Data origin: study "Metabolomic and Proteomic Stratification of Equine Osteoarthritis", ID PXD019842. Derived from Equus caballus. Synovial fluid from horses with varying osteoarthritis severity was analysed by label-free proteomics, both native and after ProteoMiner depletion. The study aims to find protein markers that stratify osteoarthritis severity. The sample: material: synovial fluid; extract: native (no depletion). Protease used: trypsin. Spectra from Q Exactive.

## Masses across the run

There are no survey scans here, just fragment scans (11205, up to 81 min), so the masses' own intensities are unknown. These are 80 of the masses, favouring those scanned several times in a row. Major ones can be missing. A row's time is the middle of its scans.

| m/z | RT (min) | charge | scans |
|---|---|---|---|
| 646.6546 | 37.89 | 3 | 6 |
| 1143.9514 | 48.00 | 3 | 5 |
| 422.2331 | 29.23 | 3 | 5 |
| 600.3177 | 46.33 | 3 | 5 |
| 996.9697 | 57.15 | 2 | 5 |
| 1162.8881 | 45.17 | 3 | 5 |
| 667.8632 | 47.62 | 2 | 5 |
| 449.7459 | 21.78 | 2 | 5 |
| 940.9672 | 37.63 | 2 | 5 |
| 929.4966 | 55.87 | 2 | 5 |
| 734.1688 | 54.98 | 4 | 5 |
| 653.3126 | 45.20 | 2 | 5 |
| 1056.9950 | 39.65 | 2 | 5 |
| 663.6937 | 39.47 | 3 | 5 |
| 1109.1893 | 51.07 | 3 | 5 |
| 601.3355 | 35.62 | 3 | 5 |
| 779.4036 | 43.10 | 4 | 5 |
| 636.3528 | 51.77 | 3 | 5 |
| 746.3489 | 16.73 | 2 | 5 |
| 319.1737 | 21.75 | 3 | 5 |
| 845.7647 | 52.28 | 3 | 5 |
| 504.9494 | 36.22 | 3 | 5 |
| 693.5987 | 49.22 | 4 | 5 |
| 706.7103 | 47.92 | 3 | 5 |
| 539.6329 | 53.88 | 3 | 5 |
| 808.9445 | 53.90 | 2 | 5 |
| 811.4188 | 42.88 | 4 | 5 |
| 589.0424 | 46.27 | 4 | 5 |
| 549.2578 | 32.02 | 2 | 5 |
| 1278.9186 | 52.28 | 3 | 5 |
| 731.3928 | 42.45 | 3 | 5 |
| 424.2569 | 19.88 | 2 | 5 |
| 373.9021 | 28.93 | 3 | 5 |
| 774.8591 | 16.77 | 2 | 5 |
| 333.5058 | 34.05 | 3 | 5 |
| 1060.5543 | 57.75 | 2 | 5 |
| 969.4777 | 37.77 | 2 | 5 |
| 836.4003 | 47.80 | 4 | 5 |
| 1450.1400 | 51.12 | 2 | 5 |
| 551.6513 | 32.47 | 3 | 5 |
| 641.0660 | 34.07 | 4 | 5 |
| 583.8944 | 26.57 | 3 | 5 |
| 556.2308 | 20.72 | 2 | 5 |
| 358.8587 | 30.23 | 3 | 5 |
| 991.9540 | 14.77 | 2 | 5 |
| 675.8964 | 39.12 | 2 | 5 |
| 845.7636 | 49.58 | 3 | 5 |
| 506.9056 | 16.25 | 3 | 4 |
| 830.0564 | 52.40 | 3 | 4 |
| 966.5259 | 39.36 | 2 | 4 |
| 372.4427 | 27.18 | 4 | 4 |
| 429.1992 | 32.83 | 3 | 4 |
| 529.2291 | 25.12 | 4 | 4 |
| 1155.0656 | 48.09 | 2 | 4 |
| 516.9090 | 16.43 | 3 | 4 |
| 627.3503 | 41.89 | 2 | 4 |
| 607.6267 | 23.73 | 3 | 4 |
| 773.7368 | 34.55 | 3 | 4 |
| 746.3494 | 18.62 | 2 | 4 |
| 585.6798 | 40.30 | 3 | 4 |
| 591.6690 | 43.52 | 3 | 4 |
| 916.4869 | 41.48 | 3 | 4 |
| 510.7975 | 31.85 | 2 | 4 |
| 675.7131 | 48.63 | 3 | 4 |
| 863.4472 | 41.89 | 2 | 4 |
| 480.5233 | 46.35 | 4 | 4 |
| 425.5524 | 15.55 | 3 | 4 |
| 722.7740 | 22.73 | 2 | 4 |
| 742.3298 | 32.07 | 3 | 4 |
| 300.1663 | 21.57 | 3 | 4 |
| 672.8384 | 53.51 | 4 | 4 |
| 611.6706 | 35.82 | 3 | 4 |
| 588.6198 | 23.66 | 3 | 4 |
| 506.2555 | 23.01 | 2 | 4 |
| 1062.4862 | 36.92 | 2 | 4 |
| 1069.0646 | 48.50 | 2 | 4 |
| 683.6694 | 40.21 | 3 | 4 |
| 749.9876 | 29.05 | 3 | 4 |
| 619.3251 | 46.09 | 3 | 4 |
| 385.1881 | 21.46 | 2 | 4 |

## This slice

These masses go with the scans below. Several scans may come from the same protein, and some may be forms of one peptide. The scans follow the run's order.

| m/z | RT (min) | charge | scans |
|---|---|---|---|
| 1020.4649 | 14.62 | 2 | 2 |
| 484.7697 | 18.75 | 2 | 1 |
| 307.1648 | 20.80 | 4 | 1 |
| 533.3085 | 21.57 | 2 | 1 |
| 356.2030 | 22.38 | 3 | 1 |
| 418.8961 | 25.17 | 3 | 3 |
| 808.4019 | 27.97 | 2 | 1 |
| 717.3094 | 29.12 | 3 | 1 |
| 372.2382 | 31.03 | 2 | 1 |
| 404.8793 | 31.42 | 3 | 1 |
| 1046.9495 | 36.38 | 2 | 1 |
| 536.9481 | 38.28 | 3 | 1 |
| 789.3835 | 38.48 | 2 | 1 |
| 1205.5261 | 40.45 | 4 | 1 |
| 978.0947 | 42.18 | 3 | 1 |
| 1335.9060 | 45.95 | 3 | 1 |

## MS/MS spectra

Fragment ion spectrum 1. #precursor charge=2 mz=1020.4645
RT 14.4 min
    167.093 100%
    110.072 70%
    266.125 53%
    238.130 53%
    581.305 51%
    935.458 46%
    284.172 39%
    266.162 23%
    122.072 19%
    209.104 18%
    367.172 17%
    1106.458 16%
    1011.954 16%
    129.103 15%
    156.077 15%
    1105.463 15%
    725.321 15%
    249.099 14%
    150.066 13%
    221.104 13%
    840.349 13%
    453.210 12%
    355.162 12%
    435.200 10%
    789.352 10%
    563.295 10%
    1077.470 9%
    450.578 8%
Top hit: H[Carbamidomethyl]ATKDDNEHPQEPAEHK, 20% or [Carbamidomethyl]-HATKDDNEHPQEPAEHK, 15%
Positional isomers that this scan does not fully resolve.
From: Serpin family A member 1 (SERPINA1, F7CYP1), if the peptide is right
Peak annotations for the leading candidate:
167.093: a1
110.072: imm H
266.125: b2
238.130: a2
581.305: y5
935.458: y8
284.172: y2
266.162: y2-H2O
367.172: b3
1106.458: b9 M+1
1011.954: precursor-NH3++
129.103: y1-H2O
1105.463: b9
725.321: b6
355.162: int PQE
435.200: int PAEH
563.295: y5-H2O
1077.470: a9

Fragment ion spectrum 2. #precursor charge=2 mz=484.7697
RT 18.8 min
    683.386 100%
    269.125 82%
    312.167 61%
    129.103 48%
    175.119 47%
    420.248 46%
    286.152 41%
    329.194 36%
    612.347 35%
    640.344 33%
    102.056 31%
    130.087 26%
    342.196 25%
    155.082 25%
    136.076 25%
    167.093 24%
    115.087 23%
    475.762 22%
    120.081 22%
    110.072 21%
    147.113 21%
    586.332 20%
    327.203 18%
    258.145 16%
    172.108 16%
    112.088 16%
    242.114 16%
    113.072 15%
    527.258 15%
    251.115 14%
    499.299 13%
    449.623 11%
Top hit: ERPSGIPGR, 99%
From: Ig-like domain-containing protein (A0A3Q2I2H1)
Peak annotations:
683.386: y7
269.125: b2-NH3
312.167: y3-NH3
175.119: y1
420.248: y8++
286.152: b2
329.194: y3
612.347: a6
640.344: b6
102.056: a1
342.196: y7++
155.082: int PG
475.762: precursor-H2O++
586.332: y6
258.145: int SGI
112.088: imm R-NH3
242.114: int PSG
527.258: b5
499.299: y5

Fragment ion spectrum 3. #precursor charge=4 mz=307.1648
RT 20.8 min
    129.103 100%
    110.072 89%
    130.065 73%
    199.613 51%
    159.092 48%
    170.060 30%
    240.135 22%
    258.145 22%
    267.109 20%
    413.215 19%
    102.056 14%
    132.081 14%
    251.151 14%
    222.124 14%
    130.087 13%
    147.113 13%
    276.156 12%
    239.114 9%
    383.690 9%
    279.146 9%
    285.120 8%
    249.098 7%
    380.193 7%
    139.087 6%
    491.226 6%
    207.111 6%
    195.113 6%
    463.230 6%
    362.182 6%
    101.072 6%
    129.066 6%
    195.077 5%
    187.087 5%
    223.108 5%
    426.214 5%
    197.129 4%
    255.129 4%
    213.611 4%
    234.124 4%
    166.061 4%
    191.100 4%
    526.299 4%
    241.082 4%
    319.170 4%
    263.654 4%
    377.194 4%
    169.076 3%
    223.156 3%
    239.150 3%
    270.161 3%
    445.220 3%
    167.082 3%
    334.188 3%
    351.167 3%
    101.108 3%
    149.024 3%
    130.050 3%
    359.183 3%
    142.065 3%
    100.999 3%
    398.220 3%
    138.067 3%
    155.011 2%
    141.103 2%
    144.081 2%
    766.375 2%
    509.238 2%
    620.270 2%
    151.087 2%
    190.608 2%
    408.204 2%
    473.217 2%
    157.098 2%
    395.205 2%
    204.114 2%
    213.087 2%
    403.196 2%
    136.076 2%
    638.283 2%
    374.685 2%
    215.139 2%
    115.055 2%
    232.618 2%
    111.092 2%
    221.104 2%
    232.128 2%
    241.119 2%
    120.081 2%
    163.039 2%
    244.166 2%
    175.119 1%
Top hit: QKWQELHEK, 99%
From: Apolipoprotein A-I (APOA1, A0A9L0RR06)
Peak annotations:
129.103: y1-H2O
110.072: imm H
159.092: imm W
240.135: b2-NH3
258.145: y2-H2O
267.109: int HE
413.215: y3
102.056: imm E
251.151: int LH
222.124: b3++
130.087: y1-NH3
147.113: y1
276.156: y2
239.114: int HE-CO
383.690: y6-NH3++
249.098: int HE-H2O
380.193: int ELH
207.111: y3++
362.182: int ELH-H2O
101.072: a1
426.214: b3-NH3
213.611: b3-NH3++
526.299: y4
319.170: y5-H2O++
263.654: y4++
223.156: int LH-CO
239.150: b2-H2O
101.108: imm K
766.375: y6-NH3
509.238: int ELHE
395.205: y3-H2O

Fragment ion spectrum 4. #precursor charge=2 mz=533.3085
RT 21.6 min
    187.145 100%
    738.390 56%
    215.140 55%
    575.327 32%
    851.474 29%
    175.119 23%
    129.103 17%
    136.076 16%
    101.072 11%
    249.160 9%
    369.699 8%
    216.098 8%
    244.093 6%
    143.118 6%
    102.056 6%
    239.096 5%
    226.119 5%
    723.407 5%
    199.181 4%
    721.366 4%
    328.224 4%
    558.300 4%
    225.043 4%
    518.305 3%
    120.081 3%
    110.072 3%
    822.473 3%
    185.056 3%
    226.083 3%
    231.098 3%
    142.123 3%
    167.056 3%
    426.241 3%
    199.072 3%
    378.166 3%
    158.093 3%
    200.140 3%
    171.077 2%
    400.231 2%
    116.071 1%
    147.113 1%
Top hit: TLIYGTNKR, 98%
From: a variant or close relative of Immmunoglobulin lambda light chain variable region (IGL, A0A0A1E6K4)
Peak annotations:
187.145: a2
738.390: y6
215.140: b2
575.327: y5
851.474: y7
175.119: y1
136.076: imm Y
369.699: y6++
216.098: int TN
721.366: y6-NH3
328.224: b3
558.300: y5-NH3
518.305: y4
426.241: y7++
158.093: y1-NH3
400.231: y3-NH3

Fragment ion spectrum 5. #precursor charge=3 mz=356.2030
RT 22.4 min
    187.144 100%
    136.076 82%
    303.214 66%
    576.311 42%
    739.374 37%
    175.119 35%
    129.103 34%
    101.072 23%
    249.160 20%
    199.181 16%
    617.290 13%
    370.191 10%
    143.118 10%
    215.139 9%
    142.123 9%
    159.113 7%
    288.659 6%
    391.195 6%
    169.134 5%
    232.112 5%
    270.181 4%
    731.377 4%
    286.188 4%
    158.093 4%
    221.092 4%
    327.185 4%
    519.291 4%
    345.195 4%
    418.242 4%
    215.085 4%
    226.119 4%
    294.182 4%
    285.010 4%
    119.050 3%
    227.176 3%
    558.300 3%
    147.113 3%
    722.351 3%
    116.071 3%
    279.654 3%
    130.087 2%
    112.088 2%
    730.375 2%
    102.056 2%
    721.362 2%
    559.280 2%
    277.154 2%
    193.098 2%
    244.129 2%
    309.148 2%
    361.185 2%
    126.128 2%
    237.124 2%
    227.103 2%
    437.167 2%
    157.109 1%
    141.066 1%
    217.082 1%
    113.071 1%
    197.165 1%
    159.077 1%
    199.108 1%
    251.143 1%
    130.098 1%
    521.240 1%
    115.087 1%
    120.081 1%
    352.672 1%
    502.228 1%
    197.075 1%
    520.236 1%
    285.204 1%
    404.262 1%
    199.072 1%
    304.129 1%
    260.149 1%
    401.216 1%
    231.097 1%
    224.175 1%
Compared with scan 4, this peptide measures about 0.98 Da heavier. Recurring here: scan 4's b2 and y1. Shifted by that mass, divided by the ion's charge: that scan's y4 to 519.291, y5 to 576.311, y6 to 739.374, y6++ to 370.191.
Top hit: TLIYGTN[Deamidated]KR, 99%
From: a variant or close relative of Immmunoglobulin lambda light chain variable region (IGL, A0A0A1E6K4)
Peak annotations:
187.144: a2
136.076: imm Y
303.214: y2
576.311: y5
739.374: y6
175.119: y1
249.160: int IY-CO
199.181: int LI-CO
370.191: y6++
215.139: b2
288.659: y5++
286.188: y2-NH3
158.093: y1-NH3
221.092: int YG
519.291: y4
418.242: y3
227.176: int LI
558.300: y5-H2O
722.351: y6-NH3
279.654: y5-H2O++
112.088: imm R-NH3
721.362: y6-H2O
559.280: y5-NH3
277.154: int IY
193.098: int YG-CO
244.129: int N[Deamidated]K
361.185: y6-H2O++
437.167: int YGTN[Deamidated]
157.109: y1-H2O
141.066: int GT-H2O
217.082: int TN[Deamidated]
159.077: int GT
251.143: y4-H2O++
285.204: y2-H2O
199.072: int TN[Deamidated]-H2O
260.149: y4++
401.216: y3-NH3

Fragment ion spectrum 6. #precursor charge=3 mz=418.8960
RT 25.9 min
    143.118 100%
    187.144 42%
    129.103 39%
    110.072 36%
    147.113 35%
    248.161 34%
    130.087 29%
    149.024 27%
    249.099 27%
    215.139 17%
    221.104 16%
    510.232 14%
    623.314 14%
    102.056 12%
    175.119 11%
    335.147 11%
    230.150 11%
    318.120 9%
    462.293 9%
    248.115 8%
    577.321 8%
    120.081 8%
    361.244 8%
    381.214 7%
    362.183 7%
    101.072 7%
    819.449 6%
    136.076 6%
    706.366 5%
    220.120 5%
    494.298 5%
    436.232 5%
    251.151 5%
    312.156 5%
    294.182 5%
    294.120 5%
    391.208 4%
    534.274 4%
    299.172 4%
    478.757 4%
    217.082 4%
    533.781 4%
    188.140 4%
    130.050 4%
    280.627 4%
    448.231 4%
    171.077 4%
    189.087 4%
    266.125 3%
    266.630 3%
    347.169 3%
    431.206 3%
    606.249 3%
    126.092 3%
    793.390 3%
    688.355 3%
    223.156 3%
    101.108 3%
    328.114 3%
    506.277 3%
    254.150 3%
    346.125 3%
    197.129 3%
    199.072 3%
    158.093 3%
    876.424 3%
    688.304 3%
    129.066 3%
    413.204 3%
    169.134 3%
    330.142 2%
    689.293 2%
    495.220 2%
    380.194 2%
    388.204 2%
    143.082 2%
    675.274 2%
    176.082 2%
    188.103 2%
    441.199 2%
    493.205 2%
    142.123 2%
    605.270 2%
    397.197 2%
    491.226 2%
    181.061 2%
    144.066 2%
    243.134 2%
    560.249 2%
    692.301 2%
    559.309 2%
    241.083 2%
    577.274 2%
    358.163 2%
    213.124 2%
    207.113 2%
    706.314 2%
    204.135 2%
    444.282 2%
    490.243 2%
Top hit: [Carbamidomethyl]-LQHLEDTLTK, 70%
From: Serpin family A member 1 (SERPINA1, F7CYP1), if the peptide is right
Peak annotations:
143.118: a1
187.144: int TL-CO
129.103: y1-H2O
110.072: imm H
147.113: y1
248.161: y2
130.087: y1-NH3
215.139: int TL
102.056: imm E
230.150: y2-H2O
462.293: y4
577.321: y5
361.244: y3
362.183: int HLE-H2O
101.072: imm Q
819.449: y7
706.366: y6
436.232: b3
251.151: int HL
534.274: y9-NH3++
299.172: b2
478.757: y8++
217.082: int DT
533.781: y9-H2O++
189.087: int DT-CO
266.125: int QH
793.390: b6
688.355: y6-H2O
223.156: int HL-CO
101.108: imm K
328.114: int EDT-H2O
346.125: int EDT
197.129: int TL-H2O
199.072: int DT-H2O
876.424: b7-H2O
495.220: int HLED
380.194: int HLE
397.197: b6++
243.134: int LE
559.309: y5-H2O
358.163: int LED
444.282: y4-H2O

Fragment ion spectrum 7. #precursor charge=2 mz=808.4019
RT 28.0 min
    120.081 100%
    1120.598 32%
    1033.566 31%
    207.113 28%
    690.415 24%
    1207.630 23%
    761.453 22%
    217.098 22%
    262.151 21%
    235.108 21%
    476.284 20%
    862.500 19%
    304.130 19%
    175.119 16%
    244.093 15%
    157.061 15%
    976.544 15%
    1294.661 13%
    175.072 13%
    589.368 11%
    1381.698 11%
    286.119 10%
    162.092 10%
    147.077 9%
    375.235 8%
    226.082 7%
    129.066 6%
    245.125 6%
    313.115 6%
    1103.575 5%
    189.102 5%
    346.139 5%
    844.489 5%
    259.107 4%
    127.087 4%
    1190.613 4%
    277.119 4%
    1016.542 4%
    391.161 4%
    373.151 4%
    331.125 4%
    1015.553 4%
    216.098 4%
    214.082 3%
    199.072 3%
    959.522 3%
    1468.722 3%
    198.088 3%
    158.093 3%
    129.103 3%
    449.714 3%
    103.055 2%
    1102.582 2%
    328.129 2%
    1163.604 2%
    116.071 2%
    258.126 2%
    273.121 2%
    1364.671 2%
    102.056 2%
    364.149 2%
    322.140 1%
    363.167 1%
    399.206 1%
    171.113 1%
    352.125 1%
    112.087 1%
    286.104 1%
Top hit: FSSSSSGNTATLTISR, 99%
From: Ig-like domain-containing protein (A0A3Q2I2H1)
Peak annotations:
120.081: imm F
1120.598: y11
1033.566: y10
207.113: a2
690.415: y6
1207.630: y12
761.453: y7
217.098: b2-H2O
262.151: y2
235.108: b2
476.284: y4
862.500: y8
304.130: b3-H2O
175.119: y1
157.061: int SS-H2O
976.544: y9
1294.661: y13
175.072: int SS
589.368: y5
1381.698: y14
147.077: int SS-CO
375.235: y3
245.125: y2-NH3
1103.575: y11-NH3
346.139: int SSGN
844.489: y8-H2O
1190.613: y12-NH3
1016.542: y10-NH3
391.161: b4-H2O
1015.553: y10-H2O
216.098: int NT
959.522: y9-NH3
1468.722: y15
198.088: int NT-H2O
158.093: y1-NH3
1102.582: y11-H2O
273.121: int GNT
1364.671: y14-NH3
322.140: b3
112.087: imm R-NH3

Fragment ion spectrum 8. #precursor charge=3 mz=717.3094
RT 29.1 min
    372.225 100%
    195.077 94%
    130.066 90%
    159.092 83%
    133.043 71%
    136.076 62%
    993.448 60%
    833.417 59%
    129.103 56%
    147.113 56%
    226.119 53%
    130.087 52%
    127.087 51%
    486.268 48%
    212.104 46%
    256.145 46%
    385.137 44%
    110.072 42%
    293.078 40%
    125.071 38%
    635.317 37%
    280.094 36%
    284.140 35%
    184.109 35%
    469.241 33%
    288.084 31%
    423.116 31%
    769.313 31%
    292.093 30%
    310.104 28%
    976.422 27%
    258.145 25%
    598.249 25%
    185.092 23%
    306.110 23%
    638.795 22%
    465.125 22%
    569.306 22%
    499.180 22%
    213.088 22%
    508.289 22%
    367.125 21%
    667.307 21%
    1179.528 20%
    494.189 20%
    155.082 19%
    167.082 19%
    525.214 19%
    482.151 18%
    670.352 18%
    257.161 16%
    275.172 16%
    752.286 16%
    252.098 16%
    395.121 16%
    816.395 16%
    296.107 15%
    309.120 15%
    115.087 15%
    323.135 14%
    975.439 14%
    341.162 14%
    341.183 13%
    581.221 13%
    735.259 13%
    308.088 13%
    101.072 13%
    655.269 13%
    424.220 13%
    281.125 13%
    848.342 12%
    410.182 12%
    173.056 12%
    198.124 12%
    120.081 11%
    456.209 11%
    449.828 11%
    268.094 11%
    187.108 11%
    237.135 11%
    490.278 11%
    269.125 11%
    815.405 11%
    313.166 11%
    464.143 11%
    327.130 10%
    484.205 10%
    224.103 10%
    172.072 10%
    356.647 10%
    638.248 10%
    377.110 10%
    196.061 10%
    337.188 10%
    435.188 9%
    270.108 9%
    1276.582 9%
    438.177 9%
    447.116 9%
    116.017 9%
Top hit: none found

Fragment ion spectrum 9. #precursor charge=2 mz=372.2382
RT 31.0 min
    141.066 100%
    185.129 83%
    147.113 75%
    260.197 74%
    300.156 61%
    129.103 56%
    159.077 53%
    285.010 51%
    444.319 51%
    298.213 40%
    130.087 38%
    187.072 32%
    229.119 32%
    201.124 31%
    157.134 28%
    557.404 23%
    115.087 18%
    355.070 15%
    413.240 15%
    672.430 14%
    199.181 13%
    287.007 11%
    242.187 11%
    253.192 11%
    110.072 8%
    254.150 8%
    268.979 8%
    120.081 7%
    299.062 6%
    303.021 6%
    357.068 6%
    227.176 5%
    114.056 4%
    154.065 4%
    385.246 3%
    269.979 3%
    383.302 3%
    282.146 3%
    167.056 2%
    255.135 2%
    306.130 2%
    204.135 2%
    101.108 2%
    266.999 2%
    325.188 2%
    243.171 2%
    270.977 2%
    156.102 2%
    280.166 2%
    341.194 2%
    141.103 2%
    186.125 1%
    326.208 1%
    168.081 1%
Top hit: ADIALLK, 80%
From: Plasminogen (PLG, A0A9L0SQ87), if the peptide is right
Peak annotations:
185.129: int IA
147.113: y1
260.197: y2
300.156: b3
129.103: y1-H2O
159.077: a2
444.319: y4
298.213: int IAL
130.087: y1-NH3
187.072: b2
229.119: int DI
201.124: int DI-CO
157.134: int IA-CO
557.404: y5
413.240: int DIAL
672.430: y6
199.181: int LL-CO
242.187: y2-H2O
227.176: int LL
282.146: b3-H2O
101.108: imm K
243.171: y2-NH3

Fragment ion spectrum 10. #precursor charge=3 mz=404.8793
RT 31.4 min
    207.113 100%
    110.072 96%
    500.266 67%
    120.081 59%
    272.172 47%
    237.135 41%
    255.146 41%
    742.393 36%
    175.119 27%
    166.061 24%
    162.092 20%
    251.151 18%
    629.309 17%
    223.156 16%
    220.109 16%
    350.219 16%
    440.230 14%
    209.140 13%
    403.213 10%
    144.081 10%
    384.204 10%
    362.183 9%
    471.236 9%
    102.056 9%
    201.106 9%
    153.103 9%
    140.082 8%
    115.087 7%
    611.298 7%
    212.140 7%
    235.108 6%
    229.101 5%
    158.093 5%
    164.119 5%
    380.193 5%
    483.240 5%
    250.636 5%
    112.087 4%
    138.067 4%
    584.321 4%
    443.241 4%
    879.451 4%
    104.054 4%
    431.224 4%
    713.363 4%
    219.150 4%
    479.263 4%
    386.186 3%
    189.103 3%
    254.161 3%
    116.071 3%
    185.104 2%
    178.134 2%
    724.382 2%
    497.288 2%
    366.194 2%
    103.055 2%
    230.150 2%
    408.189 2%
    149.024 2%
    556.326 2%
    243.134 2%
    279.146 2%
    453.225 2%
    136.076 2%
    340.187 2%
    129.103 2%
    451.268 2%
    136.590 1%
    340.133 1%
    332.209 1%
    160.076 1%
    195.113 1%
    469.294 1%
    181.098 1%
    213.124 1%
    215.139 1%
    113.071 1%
Top hit: SFVHLEPMPR, 99%
From: Alpha-2-macroglobulin (A2M, F6RI47)
Peak annotations:
207.113: a2
110.072: imm H
500.266: y4
120.081: imm F
272.172: y2
237.135: int VH
255.146: y2-NH3
742.393: y6
175.119: y1
251.151: int HL
629.309: y5
223.156: int HL-CO
350.219: int VHL
440.230: y7++
209.140: int VH-CO
403.213: y3
384.204: int FVH
362.183: int HLE-H2O
471.236: b4
102.056: imm E
201.106: int PM-CO
611.298: y5-H2O
235.108: b2
229.101: int PM
158.093: y1-NH3
380.193: int HLE
483.240: y4-NH3
250.636: y4++
112.087: imm R-NH3
584.321: b5
443.241: a4
879.451: y7
104.054: imm M
431.224: y7-H2O++
713.363: b6
479.263: int VHLE
386.186: y3-NH3
254.161: y2-H2O
724.382: y6-H2O
497.288: int FVHL
556.326: a5
243.134: int LE
453.225: b4-H2O
340.187: int LEP
136.590: y2++
215.139: int LE-CO

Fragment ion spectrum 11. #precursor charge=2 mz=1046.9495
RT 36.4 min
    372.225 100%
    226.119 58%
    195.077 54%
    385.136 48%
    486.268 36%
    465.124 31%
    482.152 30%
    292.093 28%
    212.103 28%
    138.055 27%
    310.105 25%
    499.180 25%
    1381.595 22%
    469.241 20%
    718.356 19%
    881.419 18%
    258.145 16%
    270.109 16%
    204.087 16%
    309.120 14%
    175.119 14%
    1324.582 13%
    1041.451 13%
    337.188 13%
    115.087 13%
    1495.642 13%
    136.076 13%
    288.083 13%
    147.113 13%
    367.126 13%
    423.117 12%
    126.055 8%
Top hit: NPDGDVNGPWC[Carbamidomethyl]YTMNPQK, 99%
From: Plasminogen (PLG, A0A9L0SQ87)
Peak annotations:
372.225: y3
226.119: int PQ
195.077: b2-NH3
385.136: int PDGD
486.268: y4
482.152: b5-NH3
212.103: b2
310.105: b3-NH3
499.180: b5
1381.595: y11
469.241: y4-NH3
718.356: y6
881.419: y7
258.145: y2-NH3
270.109: int PDG
309.120: b3-H2O
1324.582: y10
1041.451: y8
1495.642: y12
136.076: imm Y
288.083: int DGD
147.113: y1
367.126: b4-NH3

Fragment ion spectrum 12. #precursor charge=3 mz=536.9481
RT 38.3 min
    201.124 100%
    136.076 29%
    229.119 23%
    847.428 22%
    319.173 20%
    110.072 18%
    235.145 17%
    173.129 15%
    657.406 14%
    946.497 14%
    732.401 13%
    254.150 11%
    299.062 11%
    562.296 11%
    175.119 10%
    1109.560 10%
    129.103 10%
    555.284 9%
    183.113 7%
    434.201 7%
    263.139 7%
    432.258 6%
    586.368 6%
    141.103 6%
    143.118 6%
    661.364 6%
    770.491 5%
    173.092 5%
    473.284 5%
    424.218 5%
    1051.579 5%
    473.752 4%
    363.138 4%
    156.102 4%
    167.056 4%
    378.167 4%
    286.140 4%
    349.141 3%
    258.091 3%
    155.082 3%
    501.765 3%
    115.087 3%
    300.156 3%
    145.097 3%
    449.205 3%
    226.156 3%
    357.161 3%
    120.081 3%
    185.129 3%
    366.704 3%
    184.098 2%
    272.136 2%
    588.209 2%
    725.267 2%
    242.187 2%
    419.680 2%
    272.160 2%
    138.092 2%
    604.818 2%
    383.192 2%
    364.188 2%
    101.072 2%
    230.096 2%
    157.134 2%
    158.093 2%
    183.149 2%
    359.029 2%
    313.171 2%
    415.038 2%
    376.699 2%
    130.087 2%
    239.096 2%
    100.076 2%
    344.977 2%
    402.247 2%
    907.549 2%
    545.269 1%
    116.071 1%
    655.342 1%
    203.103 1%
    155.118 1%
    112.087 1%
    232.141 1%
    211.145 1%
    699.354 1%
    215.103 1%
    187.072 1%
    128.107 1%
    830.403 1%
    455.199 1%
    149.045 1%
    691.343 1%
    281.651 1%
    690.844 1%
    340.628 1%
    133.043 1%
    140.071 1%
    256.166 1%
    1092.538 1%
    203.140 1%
Top hit: DLATVYVDAVKDSGR, 99%
From: Apolipoprotein A-I (APOA1, A0A9L0RR06)
Peak annotations:
201.124: a2
136.076: imm Y
229.119: b2
847.428: y8
319.173: y3
235.145: int VY-CO
946.497: y9
732.401: y7
562.296: y5
175.119: y1
1109.560: y10
555.284: y10++
434.201: y4
263.139: int VY
661.364: y6
173.092: int AT
424.218: y8++
473.752: y9++
378.167: int YVD
286.140: int VDA
155.082: int AT-H2O
300.156: b3
145.097: int AT-CO
449.205: int YVDA
185.129: int LA
366.704: y7++
272.160: a3
604.818: y11++
383.192: b4-H2O
364.188: int TVY
157.134: int LA-CO
158.093: y1-NH3
545.269: y5-NH3
655.342: y12++
112.087: imm R-NH3
232.141: y2
215.103: int VD
187.072: int DA
830.403: y8-NH3
281.651: y5++
1092.538: y10-NH3
Likely also present: LPC[Carbamidomethyl]SENHLALALNR/3 at m/z 536.62, with b2 211.145, y3 402.247, y4 473.284, y5 586.368, y6 657.406, y7 770.491, y8 907.549

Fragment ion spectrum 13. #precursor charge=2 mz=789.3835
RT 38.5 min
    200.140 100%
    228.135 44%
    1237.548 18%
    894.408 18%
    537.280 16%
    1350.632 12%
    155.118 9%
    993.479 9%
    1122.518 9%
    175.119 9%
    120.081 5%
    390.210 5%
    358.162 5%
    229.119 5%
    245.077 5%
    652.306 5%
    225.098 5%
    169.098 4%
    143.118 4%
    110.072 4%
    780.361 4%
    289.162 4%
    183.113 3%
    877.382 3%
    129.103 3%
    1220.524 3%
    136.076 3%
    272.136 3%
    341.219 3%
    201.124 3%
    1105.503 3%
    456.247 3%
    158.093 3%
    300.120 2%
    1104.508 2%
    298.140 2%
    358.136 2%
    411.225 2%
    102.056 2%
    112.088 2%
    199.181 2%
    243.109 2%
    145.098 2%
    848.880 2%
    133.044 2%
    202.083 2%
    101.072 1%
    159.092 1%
Top hit: [Carbamidomethyl]-GLIDEVNQDFTNR, 70%
From: Fibrinogen alpha chain (FGA, A0A3Q2HTG2), if the peptide is right
Peak annotations:
200.140: a2
228.135: b2
1237.548: y10
894.408: y7
537.280: y4
1350.632: y11
993.479: y8
1122.518: y9
175.119: y1
120.081: imm F
390.210: y3
358.162: int IDE
229.119: int ID
245.077: int DE
652.306: y5
780.361: y6
289.162: y2
877.382: y7-NH3
1220.524: y10-NH3
272.136: y2-NH3
341.219: b3
201.124: int ID-CO
1105.503: y9-NH3
456.247: b4
158.093: y1-NH3
1104.508: y9-H2O
358.136: int NQD
102.056: imm E
112.088: imm R-NH3
243.109: int NQ
101.072: imm Q

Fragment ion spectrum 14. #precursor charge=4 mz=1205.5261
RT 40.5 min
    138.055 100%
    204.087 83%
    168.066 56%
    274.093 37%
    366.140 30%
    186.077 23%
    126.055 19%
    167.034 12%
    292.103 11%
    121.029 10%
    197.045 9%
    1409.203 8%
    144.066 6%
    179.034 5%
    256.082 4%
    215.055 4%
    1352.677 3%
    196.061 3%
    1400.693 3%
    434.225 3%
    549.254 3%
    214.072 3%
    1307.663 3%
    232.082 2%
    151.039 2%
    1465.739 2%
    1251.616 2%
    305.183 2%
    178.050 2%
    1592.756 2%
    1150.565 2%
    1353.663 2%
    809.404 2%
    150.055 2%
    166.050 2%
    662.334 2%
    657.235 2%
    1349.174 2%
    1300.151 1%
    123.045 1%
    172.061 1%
Top hit: VLN[Glycan:HexNAc4Hex5NeuAc2]HSDNQLQLTTGNGLFIDESAK, 90%
From: a variant or close relative of Serpin family A member 1 (SERPINA1, F7CYP1)
Peak annotations:
138.055: ox HexNAc fragment
204.087: ox HexNAc
168.066: ox HexNAc-2H2O
274.093: ox NeuAc-H2O
366.140: ox HexHexNAc
186.077: ox HexNAc-H2O
292.103: ox NeuAc
1409.203: Y1++
144.066: ox HexNAc fragment
1352.677: y13
434.225: y4
549.254: y5
1307.663: Y0++
1465.739: y14
1251.616: y12
305.183: y3
1150.565: y11
809.404: y7
662.334: y6
657.235: ox HexHexNAcNeuAc

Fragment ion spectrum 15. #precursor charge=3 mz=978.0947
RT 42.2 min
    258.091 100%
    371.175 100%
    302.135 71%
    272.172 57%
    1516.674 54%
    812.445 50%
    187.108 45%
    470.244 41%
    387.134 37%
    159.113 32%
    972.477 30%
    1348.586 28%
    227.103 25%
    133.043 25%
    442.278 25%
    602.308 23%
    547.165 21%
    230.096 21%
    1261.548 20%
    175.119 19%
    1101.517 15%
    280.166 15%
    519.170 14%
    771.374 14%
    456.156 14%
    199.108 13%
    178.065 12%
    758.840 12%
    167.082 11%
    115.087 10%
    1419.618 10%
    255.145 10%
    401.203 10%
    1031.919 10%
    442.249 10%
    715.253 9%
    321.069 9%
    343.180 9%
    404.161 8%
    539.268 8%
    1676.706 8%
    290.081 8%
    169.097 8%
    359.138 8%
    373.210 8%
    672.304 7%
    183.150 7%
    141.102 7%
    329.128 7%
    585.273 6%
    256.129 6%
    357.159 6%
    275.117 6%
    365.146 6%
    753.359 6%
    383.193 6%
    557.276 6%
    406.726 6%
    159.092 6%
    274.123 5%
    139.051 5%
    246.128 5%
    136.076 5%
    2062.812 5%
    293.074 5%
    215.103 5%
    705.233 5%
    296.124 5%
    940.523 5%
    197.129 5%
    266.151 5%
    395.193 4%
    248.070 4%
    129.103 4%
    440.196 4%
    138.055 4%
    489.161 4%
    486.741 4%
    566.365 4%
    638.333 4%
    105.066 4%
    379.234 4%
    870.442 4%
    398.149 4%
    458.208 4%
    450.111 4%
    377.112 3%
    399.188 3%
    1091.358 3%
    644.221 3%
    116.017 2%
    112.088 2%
Top hit: SVDVPC[Carbamidomethyl]IVPEC[Carbamidomethyl]C[Carbamidomethyl]PASC[Carbamidomethyl]EC[Carbamidomethyl]PLC[Carbamidomethyl]GLPR, 99%
From: Ig-like domain-containing protein (H9GZV1)
Peak annotations:
258.091: int PC[Carbamidomethyl]
371.175: int PC[Carbamidomethyl]I
302.135: b3
272.172: y2
1516.674: y13
812.445: y7
187.108: b2
470.244: int VPC[Carbamidomethyl]I
387.134: int PEC[Carbamidomethyl]
159.113: a2
972.477: y8
1348.586: y11
227.103: int PE
133.043: imm C(cam)
442.278: y4
602.308: y5
547.165: int PEC[Carbamidomethyl]C[Carbamidomethyl]
230.096: int PC[Carbamidomethyl]-CO
1261.548: y10
175.119: y1
1101.517: y9
771.374: b7
199.108: int PE-CO
758.840: y13++
1419.618: y12
255.145: y2-NH3
401.203: b4
1031.919: y17++
715.253: int PEC[Carbamidomethyl]C[Carbamidomethyl]PA
321.069: int C[Carbamidomethyl]C[Carbamidomethyl]
1676.706: y14
290.081: int EC[Carbamidomethyl]
169.097: b2-H2O
373.210: a4
329.128: int C[Carbamidomethyl]PA
256.129: int PAS
357.159: int VPC[Carbamidomethyl]
753.359: b7-H2O
383.193: b4-H2O
406.726: y7++
274.123: int C[Carbamidomethyl]I
246.128: int C[Carbamidomethyl]I-CO
293.074: int C[Carbamidomethyl]C[Carbamidomethyl]-CO
215.103: int VD
705.233: int PASC[Carbamidomethyl]EC[Carbamidomethyl]
197.129: int VP
248.070: int SC[Carbamidomethyl]
489.161: int C[Carbamidomethyl]C[Carbamidomethyl]PA
486.741: y8++
638.333: int PLC[Carbamidomethyl]GLP
870.442: b8
450.111: int EC[Carbamidomethyl]C[Carbamidomethyl]
377.112: int SC[Carbamidomethyl]E
644.221: int PEC[Carbamidomethyl]C[Carbamidomethyl]P
112.088: imm R-NH3

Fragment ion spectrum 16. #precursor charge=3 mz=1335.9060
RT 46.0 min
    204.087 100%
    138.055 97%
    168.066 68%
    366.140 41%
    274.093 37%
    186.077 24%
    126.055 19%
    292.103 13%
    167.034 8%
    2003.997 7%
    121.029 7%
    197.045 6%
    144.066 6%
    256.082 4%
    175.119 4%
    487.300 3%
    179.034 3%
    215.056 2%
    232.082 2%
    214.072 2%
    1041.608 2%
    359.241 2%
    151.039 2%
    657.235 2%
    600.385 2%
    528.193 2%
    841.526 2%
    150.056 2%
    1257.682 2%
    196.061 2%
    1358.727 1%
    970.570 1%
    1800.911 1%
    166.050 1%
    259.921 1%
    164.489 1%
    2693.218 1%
Top hit: AEN[Glycan:HexNAc4Hex5NeuAc2]QTSEAEQLIQAIR, 90%
From: Fibrinogen gamma chain (FGG, F6W2Y1)
Peak annotations:
204.087: ox HexNAc
138.055: ox HexNAc fragment
168.066: ox HexNAc-2H2O
366.140: ox HexHexNAc
274.093: ox NeuAc-H2O
186.077: ox HexNAc-H2O
292.103: ox NeuAc
2003.997: Y1
144.066: ox HexNAc fragment
175.119: y1
487.300: y4
1041.608: y9
359.241: y3
657.235: ox HexHexNAcNeuAc
600.385: y5
528.193: ox Hex2HexNAc
841.526: y7
1257.682: y11
1358.727: y12
970.570: y8
1800.911: Y0
2693.218: Y5

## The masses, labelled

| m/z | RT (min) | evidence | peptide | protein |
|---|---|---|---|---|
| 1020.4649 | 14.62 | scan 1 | H[Carbamidomethyl]ATKDDNEHPQEPAEHK (only a guess) | SERPINA1, if the peptide is right |
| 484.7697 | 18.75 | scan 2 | ERPSGIPGR | Ig-like domain-containing protein (A0A3Q2I2H1) |
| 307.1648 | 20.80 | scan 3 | QKWQELHEK | APOA1 |
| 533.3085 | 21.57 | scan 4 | TLIYGTNKR | a variant or close relative of IGL |
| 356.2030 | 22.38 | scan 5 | TLIYGTN[Deamidated]KR | a variant or close relative of IGL |
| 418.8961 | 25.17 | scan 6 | [Carbamidomethyl]-LQHLEDTLTK (uncertain) | SERPINA1, if the peptide is right |
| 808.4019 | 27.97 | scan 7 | FSSSSSGNTATLTISR | Ig-like domain-containing protein (A0A3Q2I2H1) |
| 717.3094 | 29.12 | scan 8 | unlabelled | - |
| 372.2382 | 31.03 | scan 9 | ADIALLK (uncertain) | PLG, if the peptide is right |
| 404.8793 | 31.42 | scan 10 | SFVHLEPMPR | A2M |
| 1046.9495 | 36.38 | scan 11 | NPDGDVNGPWC[Carbamidomethyl]YTMNPQK | PLG |
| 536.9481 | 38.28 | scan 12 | DLATVYVDAVKDSGR | APOA1 |
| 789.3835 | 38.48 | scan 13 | [Carbamidomethyl]-GLIDEVNQDFTNR (uncertain) | FGA, if the peptide is right |
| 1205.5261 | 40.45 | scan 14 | VLN[Glycan:HexNAc4Hex5NeuAc2]HSDNQLQLTTGNGLFIDESAK | a variant or close relative of SERPINA1 |
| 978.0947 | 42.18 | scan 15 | SVDVPC[Carbamidomethyl]IVPEC[Carbamidomethyl]C[Carbamidomethyl]PASC[Carbamidomethyl]EC[Carbamidomethyl]PLC[Carbamidomethyl]GLPR | Ig-like domain-containing protein (H9GZV1) |
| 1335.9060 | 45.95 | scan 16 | AEN[Glycan:HexNAc4Hex5NeuAc2]QTSEAEQLIQAIR | FGG |

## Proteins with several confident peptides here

- Scans 2 and 7: 2 peptides of Ig-like domain-containing protein (A0A3Q2I2H1). These scans cover residues 52-76 of its 100 residues.
- Scans 3 and 12: 2 peptides of Apolipoprotein A-I (APOA1, A0A9L0RR06). These scans cover residues 36-50 and 140-148 of its 251 residues.